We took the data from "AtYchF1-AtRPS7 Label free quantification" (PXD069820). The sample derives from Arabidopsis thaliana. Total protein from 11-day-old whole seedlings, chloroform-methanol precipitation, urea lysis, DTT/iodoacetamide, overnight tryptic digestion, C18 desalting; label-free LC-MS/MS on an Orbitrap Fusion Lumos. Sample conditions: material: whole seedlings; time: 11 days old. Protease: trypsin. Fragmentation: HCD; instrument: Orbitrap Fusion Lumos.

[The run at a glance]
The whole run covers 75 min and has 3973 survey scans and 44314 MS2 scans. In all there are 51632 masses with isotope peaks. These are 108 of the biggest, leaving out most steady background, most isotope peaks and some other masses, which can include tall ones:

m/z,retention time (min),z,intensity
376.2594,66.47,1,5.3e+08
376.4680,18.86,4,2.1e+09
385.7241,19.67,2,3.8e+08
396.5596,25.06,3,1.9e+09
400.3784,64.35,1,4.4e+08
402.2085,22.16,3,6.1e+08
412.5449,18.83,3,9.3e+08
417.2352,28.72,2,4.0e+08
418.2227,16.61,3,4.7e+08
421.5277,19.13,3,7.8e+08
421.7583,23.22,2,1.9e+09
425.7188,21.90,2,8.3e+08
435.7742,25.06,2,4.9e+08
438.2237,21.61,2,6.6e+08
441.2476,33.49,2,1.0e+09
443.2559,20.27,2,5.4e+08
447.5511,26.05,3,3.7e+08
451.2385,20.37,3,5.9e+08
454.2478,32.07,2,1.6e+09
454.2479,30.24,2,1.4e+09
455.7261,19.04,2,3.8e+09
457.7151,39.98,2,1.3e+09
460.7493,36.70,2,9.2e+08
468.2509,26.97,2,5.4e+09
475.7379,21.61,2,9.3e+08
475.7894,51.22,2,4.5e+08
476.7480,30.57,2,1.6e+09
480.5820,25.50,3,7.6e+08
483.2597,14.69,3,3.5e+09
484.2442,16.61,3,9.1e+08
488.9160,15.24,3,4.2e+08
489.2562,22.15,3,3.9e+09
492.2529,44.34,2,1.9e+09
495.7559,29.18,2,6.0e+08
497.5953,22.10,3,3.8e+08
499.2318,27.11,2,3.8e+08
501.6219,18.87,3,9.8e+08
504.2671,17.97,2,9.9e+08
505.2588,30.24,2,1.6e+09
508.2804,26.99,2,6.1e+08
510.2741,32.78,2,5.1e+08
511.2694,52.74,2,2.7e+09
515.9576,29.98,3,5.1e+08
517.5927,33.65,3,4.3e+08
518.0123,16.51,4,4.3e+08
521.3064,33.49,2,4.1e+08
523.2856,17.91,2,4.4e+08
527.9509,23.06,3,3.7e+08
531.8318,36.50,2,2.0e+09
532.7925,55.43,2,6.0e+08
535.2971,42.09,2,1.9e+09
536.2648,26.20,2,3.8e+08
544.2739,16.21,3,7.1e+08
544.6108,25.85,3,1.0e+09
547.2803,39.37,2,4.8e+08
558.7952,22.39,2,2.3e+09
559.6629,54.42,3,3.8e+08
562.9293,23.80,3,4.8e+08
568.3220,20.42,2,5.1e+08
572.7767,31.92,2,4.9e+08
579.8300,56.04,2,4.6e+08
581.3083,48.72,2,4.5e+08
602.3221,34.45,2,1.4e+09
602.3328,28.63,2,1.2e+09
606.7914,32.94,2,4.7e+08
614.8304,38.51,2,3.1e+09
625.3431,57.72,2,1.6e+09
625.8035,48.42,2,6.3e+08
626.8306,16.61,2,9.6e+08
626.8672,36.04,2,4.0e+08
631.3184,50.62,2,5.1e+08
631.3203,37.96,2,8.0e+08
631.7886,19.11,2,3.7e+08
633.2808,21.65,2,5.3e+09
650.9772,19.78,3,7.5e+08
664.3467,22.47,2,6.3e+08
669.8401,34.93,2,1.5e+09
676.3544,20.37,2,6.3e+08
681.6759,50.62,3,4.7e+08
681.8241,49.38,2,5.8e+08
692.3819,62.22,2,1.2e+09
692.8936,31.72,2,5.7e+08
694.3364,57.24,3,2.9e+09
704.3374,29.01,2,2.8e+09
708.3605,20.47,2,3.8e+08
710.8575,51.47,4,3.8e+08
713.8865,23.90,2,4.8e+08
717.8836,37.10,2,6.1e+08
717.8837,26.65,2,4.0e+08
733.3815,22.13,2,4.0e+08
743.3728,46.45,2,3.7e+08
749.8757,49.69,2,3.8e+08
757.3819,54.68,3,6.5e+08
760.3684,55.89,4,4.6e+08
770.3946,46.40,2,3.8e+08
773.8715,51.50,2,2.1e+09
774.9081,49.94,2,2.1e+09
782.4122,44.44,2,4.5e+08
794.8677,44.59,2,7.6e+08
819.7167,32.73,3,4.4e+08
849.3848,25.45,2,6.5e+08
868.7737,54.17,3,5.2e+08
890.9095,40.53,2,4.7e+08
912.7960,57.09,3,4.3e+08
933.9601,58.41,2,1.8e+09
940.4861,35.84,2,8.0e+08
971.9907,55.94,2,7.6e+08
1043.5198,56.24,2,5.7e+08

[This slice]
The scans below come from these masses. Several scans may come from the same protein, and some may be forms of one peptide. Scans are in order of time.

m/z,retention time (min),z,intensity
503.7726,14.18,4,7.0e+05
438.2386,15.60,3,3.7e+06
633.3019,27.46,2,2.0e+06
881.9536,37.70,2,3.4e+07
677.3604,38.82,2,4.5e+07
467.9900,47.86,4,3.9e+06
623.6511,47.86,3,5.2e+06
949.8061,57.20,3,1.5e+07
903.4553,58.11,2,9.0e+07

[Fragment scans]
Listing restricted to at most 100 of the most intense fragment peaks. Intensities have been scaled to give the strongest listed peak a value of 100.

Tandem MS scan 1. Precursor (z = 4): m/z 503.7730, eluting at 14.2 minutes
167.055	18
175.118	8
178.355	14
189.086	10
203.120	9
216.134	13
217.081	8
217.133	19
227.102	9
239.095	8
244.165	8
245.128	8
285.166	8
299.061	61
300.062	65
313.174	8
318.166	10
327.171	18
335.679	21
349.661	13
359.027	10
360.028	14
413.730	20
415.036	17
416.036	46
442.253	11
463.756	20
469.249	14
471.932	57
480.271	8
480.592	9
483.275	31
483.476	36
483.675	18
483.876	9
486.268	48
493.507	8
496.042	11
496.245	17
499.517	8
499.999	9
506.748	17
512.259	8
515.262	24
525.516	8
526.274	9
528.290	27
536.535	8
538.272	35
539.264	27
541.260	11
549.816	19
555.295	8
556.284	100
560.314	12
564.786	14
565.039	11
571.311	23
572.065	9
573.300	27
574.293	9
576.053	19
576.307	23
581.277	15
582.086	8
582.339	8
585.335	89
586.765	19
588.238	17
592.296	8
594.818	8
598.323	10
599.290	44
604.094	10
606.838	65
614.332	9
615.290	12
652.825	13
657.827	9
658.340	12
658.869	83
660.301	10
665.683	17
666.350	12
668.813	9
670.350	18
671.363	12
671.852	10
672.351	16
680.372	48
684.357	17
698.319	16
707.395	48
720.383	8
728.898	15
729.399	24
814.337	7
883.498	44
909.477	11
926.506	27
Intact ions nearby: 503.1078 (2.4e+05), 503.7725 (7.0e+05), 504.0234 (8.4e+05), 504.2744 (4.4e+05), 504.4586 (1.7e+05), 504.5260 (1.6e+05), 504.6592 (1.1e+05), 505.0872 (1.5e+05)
Peptide: QRPSSPFASKPK(+43.01)EERPK
How sure: 50%
Alternative assignments: QRPSSPFASK(+43.01)PKEERPK (20%); (+43.01)-QRPSSPFASKPKEERPK (5%); QRPSSPFASKPKEERPK(+43.01) (5%); another sequence or form (20%)
The peaks do not settle the modification site.
Source protein: Protein PLASTID TRANSCRIPTIONALLY ACTIVE 16, chloroplastic (PTAC16, Q9STF2)
Peak annotations (first sequence): 556.284: b5 | 606.838: y10^2 | 680.372: y11^2 | 486.268: y12^3 | 538.272: b14^3 | 926.506: y7 | 528.290: a5 | 729.399: y12^2+i | 463.756: y7^2 | 327.171: b6^2 | 672.351: y11-NH3^2+i | 728.898: y12^2 | 469.249: b4 | 671.363: y11-H2O^2 | 909.477: y7-NH3 | 671.852: y11-NH3^2 | 318.166: b6-H2O^2 | 598.323: y10-NH3^2 | 720.383: y12-NH3^2 | 244.165: y2 | 499.517: prec-NH3^4 | 285.166: b2

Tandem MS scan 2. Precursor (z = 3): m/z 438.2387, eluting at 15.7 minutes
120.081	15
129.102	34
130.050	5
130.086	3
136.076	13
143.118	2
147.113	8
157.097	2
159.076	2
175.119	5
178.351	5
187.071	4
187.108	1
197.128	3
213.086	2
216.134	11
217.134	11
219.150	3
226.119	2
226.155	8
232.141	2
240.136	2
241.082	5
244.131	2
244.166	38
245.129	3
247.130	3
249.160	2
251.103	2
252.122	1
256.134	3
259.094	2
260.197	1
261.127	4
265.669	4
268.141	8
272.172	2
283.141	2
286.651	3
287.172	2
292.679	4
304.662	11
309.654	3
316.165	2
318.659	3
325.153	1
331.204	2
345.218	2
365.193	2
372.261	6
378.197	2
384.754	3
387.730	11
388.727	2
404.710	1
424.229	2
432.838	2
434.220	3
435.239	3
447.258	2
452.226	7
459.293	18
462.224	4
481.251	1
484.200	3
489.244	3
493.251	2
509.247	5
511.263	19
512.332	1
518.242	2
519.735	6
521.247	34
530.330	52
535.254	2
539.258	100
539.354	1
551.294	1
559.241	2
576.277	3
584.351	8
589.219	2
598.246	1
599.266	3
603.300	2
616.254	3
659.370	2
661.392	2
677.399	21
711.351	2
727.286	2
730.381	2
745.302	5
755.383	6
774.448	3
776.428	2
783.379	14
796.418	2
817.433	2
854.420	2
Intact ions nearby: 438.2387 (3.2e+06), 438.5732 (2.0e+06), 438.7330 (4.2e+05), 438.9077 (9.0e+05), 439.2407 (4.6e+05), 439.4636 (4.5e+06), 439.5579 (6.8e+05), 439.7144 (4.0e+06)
Peptide: (-17.03)-QRPSSPFASKPK
How sure: 99%
Source protein: Protein PLASTID TRANSCRIPTIONALLY ACTIVE 16, chloroplastic (PTAC16, Q9STF2)
Peak annotations: 539.258: b5 | 530.330: y5 | 244.166: y2 | 521.247: b5-H2O | 129.102: y1-H2O | 677.399: y6 | 511.263: a5 | 459.293: y4 | 120.081: imm. F | 783.379: b7 | 387.730: y7^2 | 216.134: internal SK | 217.134: internal PF-CO | 147.113: y1 | 226.155: y2-H2O | 268.141: b2 | 452.226: b4 | 755.383: a7 | 372.261: y3 | 462.224: b9-H2O^2 | 265.669: y5^2 | 261.127: b5-H2O^2 | 130.086: y1-NH3 | 309.654: b6-H2O^2 | 245.129: internal PF | 774.448: y7 | 318.659: b6^2 | 287.172: internal ASK | 365.193: b3 | 159.076: internal AS | 424.229: a4 | 854.420: b8 | 316.165: internal PFA

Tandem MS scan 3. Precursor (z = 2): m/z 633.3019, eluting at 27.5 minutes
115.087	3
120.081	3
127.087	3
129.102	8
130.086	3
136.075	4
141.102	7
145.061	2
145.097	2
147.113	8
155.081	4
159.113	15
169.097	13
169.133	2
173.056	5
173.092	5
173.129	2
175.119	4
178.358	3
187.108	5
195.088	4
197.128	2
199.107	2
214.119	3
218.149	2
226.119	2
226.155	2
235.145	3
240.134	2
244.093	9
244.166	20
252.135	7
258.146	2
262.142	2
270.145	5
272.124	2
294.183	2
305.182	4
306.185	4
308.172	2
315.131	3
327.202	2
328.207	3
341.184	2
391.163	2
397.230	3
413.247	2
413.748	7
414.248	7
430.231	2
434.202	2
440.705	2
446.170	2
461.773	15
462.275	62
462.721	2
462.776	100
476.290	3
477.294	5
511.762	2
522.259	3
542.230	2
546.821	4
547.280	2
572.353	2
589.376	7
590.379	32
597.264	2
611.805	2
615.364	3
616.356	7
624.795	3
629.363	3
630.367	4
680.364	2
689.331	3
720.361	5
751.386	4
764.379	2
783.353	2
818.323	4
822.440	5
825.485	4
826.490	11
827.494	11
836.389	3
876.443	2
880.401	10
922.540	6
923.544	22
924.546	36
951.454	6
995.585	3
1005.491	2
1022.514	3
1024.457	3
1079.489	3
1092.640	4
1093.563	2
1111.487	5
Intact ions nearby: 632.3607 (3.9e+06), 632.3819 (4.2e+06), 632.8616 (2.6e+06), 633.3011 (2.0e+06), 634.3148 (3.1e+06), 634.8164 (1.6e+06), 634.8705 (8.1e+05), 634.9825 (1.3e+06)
Peptide: (+43.01)-EAAEAAKEFEK
How sure: 40%
Alternative assignments: another sequence or form (60%)
Source protein: Protein PLASTID TRANSCRIPTIONALLY ACTIVE 16, chloroplastic (PTAC16, Q9STF2), if the peptide is right
Peak annotations: 244.093: b2 | 129.102: y1-H2O | 147.113: y1 | 173.056: b1 | 822.440: y7 | 130.086: y1-NH3 | 1022.514: y9 | 315.131: b3 | 120.081: imm. F | 624.795: prec-NH3^2 | 511.762: y9^2 | 1093.563: y10 | 1005.491: y9-NH3 | 680.364: y5 | 258.146: y2-H2O | 145.061: a1 | 547.280: y10^2

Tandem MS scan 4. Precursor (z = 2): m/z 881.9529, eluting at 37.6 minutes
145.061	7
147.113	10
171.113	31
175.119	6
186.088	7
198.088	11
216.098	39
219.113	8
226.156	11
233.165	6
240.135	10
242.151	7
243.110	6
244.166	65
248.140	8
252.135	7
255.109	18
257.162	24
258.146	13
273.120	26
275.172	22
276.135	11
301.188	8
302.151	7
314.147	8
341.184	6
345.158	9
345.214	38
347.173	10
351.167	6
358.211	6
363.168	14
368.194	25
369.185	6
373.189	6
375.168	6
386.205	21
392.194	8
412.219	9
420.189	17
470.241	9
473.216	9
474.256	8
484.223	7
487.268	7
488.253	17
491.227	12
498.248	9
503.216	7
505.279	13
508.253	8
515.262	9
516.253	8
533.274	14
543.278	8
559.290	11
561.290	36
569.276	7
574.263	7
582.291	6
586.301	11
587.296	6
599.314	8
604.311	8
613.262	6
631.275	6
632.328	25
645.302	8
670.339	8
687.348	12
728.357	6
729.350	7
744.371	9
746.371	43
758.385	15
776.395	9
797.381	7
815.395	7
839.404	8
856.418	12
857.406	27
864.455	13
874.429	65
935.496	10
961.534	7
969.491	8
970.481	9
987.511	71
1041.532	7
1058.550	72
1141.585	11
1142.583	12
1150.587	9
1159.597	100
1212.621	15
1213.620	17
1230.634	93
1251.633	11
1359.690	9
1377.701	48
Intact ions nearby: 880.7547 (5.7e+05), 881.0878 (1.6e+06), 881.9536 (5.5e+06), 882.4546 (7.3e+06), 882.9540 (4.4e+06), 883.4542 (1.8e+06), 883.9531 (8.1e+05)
Peptide: LGSQFATAIQNASETPK
How sure: 99%
Source protein: Protein PLASTID TRANSCRIPTIONALLY ACTIVE 16, chloroplastic (PTAC16, Q9STF2)
Peak annotations: 1159.597: y11 | 1230.634: y12 | 1058.550: y10 | 987.511: y9 | 244.166: y2 | 874.429: y8 | 1377.701: y13 | 746.371: y7 | 216.098: internal SQ | 345.214: y3 | 561.290: y5 | 171.113: b2 | 857.406: y8-NH3 | 273.120: internal GSQ | 368.194: b4-H2O | 632.328: y6 | 386.205: b4 | 255.109: internal GSQ-H2O | 1213.620: y12-NH3 | 420.189: internal GSQF | 1212.621: y12-H2O | 758.385: b8-H2O | 533.274: b5 | 363.168: internal SQF | 505.279: a5 | 258.146: b3 | 856.418: y8-H2O | 687.348: b7-H2O | 1142.583: y11-H2O+i | 276.135: internal QF | 198.088: internal SQ-H2O | 1141.585: y11-H2O | 226.156: y2-H2O | 586.301: b6-H2O | 240.135: b3-H2O | 347.173: internal QFA | 147.113: y1 | 515.262: b5-H2O | 1359.690: y13-H2O | 345.158: internal SQF-H2O | 970.481: y9-NH3 | 776.395: b8 | 604.311: b6 | 474.256: y4 | 219.113: internal FA | 248.140: internal QF-CO | 543.278: y5-H2O | 314.147: internal QNA | 242.151: internal IQ | 186.088: internal NA | 145.061: internal GS | 1041.532: y10-NH3 | 729.350: y7-NH3 | 243.110: internal QN | 358.211: a4 | 728.357: y7-H2O

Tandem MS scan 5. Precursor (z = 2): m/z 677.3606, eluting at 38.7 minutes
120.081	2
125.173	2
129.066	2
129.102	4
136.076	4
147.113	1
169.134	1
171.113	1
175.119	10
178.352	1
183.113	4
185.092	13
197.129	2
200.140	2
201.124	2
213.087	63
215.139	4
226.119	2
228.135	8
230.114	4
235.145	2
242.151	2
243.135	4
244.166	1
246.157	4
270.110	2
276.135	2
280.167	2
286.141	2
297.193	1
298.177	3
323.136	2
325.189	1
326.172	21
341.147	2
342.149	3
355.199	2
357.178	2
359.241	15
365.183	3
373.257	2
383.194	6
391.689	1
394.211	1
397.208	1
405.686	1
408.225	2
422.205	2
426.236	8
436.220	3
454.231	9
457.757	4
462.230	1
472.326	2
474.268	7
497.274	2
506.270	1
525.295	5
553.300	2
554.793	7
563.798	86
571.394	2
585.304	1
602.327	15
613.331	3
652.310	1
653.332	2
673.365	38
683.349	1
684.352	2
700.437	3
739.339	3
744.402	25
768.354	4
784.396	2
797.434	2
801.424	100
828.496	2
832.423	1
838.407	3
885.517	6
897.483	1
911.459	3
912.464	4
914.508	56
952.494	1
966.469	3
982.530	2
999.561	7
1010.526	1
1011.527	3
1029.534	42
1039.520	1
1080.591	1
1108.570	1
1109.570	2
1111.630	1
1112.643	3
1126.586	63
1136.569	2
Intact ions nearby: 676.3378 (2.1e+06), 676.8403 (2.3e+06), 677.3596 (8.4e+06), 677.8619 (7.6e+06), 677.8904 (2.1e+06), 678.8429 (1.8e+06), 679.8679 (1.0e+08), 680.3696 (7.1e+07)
Peptide: AGVPDLGAAQDLAR
How sure: 99%
Source protein: Protein PLASTID TRANSCRIPTIONALLY ACTIVE 16, chloroplastic (PTAC16, Q9STF2)
Peak annotations: 801.424: y8 | 563.798: y11^2 | 1126.586: y11 | 213.087: internal PD | 914.508: y9 | 1029.534: y10 | 673.365: y6 | 744.402: y7 | 326.172: internal PDL | 602.327: y5 | 359.241: y3 | 185.092: internal PD-CO | 175.119: y1 | 454.231: internal PDLGA | 228.135: b3 | 474.268: y4 | 554.793: y11-H2O^2 | 383.194: internal PDLG | 457.757: y9^2 | 246.157: y2 | 613.331: y12^2 | 1011.527: y10-H2O | 197.129: internal VP | 784.396: y8-NH3 | 553.300: b6 | 422.205: b5-H2O | 200.140: a3 | 129.066: b2 | 242.151: internal LGA | 1109.570: y11-NH3 | 286.141: internal DLG | 357.178: internal QDL | 171.113: internal LG | 169.134: internal VP-CO | 325.189: b4 | 585.304: y5-NH3 | 1108.570: b12 | 897.483: y9-NH3 | 297.193: a4 | 506.270: y10-H2O^2
Probably mixed in: ELLNGQEVVVVR, 2+, precursor 677.89. Ions: 243.135: b2 | 373.257: y3 | 472.326: y4 | 571.394: y5 | 700.437: y6 | 828.496: y7 | 885.517: y8 | 982.530: b9 | 999.561: y9 | 1112.643: y10

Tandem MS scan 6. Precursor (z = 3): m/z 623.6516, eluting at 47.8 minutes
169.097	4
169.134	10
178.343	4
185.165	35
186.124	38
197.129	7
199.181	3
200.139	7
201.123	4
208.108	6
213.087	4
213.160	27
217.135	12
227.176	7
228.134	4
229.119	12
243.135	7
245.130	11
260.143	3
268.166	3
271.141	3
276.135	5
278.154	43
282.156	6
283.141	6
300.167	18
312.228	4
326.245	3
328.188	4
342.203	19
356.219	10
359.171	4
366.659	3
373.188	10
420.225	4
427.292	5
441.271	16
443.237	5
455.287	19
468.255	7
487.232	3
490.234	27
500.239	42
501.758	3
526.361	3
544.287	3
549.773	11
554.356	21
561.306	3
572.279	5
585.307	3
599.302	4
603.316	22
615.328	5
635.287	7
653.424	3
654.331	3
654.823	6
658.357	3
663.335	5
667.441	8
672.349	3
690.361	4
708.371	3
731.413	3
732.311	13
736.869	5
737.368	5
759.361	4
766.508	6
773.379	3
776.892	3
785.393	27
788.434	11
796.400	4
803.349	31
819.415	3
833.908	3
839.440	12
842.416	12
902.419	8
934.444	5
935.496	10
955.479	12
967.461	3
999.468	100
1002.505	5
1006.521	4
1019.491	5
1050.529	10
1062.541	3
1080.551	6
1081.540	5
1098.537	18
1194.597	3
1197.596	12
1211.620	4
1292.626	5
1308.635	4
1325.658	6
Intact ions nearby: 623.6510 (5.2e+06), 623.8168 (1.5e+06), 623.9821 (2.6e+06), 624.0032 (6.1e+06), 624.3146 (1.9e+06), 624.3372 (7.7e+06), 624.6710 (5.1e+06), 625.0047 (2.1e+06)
Peptide: GKNPFQFDFGKLPDMK
How sure: 99%
Source protein: Protein PLASTID TRANSCRIPTIONALLY ACTIVE 16, chloroplastic (PTAC16, Q9STF2)
Peak annotations: 278.154: y2 | 186.124: b2 | 490.234: y4 | 785.393: y13^2 | 603.316: y5 | 300.167: b3 | 842.416: y14^2 | 1197.596: y10 | 788.434: y7 | 935.496: y8 | 373.188: internal PFQ | 1050.529: y9 | 635.287: internal PFQFD | 468.255: y8^2 | 283.141: b3-NH3 | 282.156: b3-H2O | 1325.658: y11 | 654.823: y11-NH3^2 | 737.368: y12^2+i | 736.869: y12^2 | 934.444: b8 | 663.335: y11^2 | 599.302: y10^2 | 359.171: internal NPF | 169.097: b2-NH3 | 690.361: b12^2 | 796.400: b14^2 | 1308.635: y11-NH3 | 672.349: b6 | 260.143: y2-H2O | 731.413: y6 | 654.331: b6-H2O | 487.232: internal NPFQ | 819.415: b7 | 833.908: y14-NH3^2 | 585.307: y5-H2O | 544.287: b5

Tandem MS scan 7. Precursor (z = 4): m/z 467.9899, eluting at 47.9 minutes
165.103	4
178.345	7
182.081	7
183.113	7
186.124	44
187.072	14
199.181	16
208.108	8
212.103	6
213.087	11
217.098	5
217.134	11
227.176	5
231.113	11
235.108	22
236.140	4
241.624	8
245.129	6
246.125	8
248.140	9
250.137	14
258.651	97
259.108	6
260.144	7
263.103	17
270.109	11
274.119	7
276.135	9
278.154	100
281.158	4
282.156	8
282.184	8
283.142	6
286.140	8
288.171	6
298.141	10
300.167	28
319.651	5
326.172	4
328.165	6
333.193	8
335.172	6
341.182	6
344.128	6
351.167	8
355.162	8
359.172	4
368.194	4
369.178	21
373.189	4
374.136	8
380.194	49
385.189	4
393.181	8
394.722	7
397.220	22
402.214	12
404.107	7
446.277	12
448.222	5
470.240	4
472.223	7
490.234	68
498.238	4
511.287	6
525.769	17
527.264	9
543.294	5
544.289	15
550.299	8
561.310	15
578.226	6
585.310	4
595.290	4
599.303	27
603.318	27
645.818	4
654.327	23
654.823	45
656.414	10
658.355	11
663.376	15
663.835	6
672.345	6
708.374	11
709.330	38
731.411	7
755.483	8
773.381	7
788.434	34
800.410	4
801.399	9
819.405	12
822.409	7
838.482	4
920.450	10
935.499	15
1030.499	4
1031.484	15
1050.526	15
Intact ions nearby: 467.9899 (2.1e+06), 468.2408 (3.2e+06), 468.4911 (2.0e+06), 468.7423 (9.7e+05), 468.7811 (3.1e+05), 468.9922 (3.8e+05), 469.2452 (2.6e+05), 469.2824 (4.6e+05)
Same neutral mass as scan 6, in a different charge state and at about the same time. The peaks in common include scan 6's y2, y4, y5, y6, y7, y8, y9 and y10^2.
Peptide: GKNPFQFDFGKLPDMK
How sure: 99%
Source protein: Protein PLASTID TRANSCRIPTIONALLY ACTIVE 16, chloroplastic (PTAC16, Q9STF2)
Peak annotations: 278.154: y2 | 490.234: y4 | 380.194: b4-NH3 | 654.823: y11-NH3^2 | 186.124: b2 | 788.434: y7 | 300.167: b3 | 599.303: y10^2 | 603.318: y5 | 235.108: internal FD-CO | 397.220: b4 | 525.769: y9^2 | 263.103: internal FD | 544.289: b5 | 1050.526: y9 | 935.499: y8 | 446.277: internal FGKL | 217.134: internal PF-CO | 213.087: internal PD | 248.140: internal FQ-CO | 527.264: b5-NH3 | 276.135: internal FQ | 801.399: b7-H2O | 282.156: b3-H2O | 333.193: internal FGK | 393.181: y3 | 394.722: y7^2 | 731.411: y6 | 260.144: y2-H2O | 472.223: y4-H2O | 283.142: b3-NH3 | 328.165: b6-NH3^2 | 344.128: internal PDM | 245.129: internal PF | 672.345: b6 | 212.103: internal NP | 448.222: internal DFGK | 359.172: internal NPF | 326.172: internal LPD | 585.310: y5-H2O | 373.189: internal PFQ

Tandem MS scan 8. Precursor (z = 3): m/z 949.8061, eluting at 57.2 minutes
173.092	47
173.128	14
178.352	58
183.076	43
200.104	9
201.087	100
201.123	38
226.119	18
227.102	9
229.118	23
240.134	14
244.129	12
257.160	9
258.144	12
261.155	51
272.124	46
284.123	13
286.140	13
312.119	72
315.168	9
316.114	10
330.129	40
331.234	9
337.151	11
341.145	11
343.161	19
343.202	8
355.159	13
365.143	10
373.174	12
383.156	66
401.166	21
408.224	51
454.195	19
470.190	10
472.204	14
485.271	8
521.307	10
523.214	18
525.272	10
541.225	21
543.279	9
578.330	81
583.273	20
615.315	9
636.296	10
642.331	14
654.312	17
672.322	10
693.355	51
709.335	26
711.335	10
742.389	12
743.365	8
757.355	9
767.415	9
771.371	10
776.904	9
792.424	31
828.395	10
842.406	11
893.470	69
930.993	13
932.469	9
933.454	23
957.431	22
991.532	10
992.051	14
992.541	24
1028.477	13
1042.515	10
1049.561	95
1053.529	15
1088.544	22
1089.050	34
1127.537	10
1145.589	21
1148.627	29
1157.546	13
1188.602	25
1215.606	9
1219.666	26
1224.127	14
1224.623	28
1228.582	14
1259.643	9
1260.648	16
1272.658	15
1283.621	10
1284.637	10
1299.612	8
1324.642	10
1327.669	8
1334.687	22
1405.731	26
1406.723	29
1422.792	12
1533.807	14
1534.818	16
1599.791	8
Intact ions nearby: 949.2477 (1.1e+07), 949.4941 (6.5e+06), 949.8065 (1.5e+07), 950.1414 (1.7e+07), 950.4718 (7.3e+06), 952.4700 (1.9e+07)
Peptide: EAEAASLAEDAQQKADAVGVTVDGLFNK
How sure: 99%
Source protein: Protein PLASTID TRANSCRIPTIONALLY ACTIVE 16, chloroplastic (PTAC16, Q9STF2)
Peak annotations: 201.087: b2 | 1049.561: y10 | 578.330: y5 | 312.119: b3-H2O | 893.470: y8 | 383.156: b4-H2O | 408.224: y3 | 693.355: y6 | 261.155: y2 | 173.092: a2 | 272.124: internal AEA | 183.076: b2-H2O | 330.129: b3 | 201.123: internal SL | 1089.050: y21^2+i | 792.424: y7 | 1406.723: y14+i | 1148.627: y11 | 1224.623: y24^2+i | 1219.666: y12 | 1405.731: y14 | 1188.602: y23^2 | 992.541: y9 | 1088.544: y21^2 | 1334.687: y13 | 401.166: b4 | 541.225: b6-H2O | 454.195: b5-H2O | 343.161: internal AEAA | 654.312: b7-H2O | 173.128: internal SL-CO | 240.134: internal GVT-H2O | 472.204: b5 | 1224.127: y24^2 | 930.993: y18^2 | 286.140: internal DAV | 244.129: y2-NH3 | 373.174: a4 | 258.144: internal GVT | 316.114: internal AED | 672.322: b7 | 521.307: y4 | 767.415: y15^2 | 1215.606: y24-NH3^2 | 257.160: internal QK | 1259.643: y25^2 | 757.355: b15^2 | 200.104: internal AQ | 315.168: internal KAD

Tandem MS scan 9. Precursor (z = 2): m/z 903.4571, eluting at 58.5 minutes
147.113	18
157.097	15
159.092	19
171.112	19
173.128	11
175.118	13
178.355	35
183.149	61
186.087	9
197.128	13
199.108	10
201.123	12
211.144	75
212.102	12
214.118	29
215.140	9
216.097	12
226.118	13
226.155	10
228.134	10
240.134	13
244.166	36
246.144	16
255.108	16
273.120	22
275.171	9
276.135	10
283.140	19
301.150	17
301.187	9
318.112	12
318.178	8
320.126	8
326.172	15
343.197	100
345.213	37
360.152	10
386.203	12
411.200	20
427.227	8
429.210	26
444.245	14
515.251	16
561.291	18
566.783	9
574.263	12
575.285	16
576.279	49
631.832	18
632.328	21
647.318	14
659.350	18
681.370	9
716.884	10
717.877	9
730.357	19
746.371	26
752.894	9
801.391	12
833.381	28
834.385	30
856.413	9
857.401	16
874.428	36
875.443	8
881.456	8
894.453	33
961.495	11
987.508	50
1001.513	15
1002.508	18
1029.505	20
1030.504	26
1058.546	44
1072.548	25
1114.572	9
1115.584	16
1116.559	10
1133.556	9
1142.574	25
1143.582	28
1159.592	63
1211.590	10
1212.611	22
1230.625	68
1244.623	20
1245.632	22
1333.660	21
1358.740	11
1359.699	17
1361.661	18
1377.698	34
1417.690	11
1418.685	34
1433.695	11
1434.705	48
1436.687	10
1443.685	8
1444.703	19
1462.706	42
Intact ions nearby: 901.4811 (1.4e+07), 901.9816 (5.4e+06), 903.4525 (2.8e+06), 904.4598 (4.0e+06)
Compared with scan 4, the neutral mass is about 43.01 Da heavier. The peaks in common include that scan's y6, y7, y8, y9, y10, y11, y12 and y13. Shifted by that mass: that scan's b2 to 214.118, b3 to 301.150, b4 to 429.210, b5 to 576.279, b6 to 647.318.
Peptide: (+43.01)-LGSQFATAIQNASETPK
How sure: 85%
Alternative assignments: another sequence or form (15%)
Source protein: Protein PLASTID TRANSCRIPTIONALLY ACTIVE 16, chloroplastic (PTAC16, Q9STF2)
Peak annotations: 1230.625: y12 | 1159.592: y11 | 987.508: y9 | 576.279: b5 | 1058.546: y10 | 345.213: y3 | 244.166: y2 | 874.428: y8 | 1377.698: y13 | 894.453: prec-H2O^2 | 214.118: b2 | 1143.582: y11-NH3+i | 429.210: b4 | 746.371: y7 | 1142.574: y11-NH3 | 273.120: internal GSQ | 1245.632: b12 | 1212.611: y12-H2O | 632.328: y6 | 411.200: b4-H2O | 283.140: b3-H2O | 730.357: b7-H2O | 147.113: y1 | 561.291: y5 | 1359.699: y13-H2O | 301.150: b3 | 857.401: y8-NH3 | 255.108: internal GSQ-H2O | 157.097: b1 | 647.318: b6 | 801.391: b8-H2O | 226.155: y2-H2O | 856.413: y8-H2O | 427.227: internal AIQN | 1443.685: b14-H2O

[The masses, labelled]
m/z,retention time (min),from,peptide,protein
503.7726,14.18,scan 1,QRPSSPFASKPK(+43.01)EERPK (site uncertain),PTAC16
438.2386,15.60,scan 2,(-17.03)-QRPSSPFASKPK,PTAC16
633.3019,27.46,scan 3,(+43.01)-EAAEAAKEFEK (only a guess),"PTAC16, if the peptide is right"
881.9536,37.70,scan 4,LGSQFATAIQNASETPK,PTAC16
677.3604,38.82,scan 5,AGVPDLGAAQDLAR,PTAC16
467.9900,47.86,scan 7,GKNPFQFDFGKLPDMK,PTAC16
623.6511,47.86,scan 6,GKNPFQFDFGKLPDMK,PTAC16
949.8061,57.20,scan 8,EAEAASLAEDAQQKADAVGVTVDGLFNK,PTAC16
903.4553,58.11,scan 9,(+43.01)-LGSQFATAIQNASETPK,PTAC16

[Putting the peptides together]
- Scans 1, 2, 4, 5, 6, 7, 8 and 9: 6 peptides of Protein PLASTID TRANSCRIPTIONALLY ACTIVE 16, chloroplastic (PTAC16, Q9STF2). These scans cover residues 53-68, 120-133, 390-417, 430-446 and 470-486 of its 510 residues. Scan 3 may belong here too.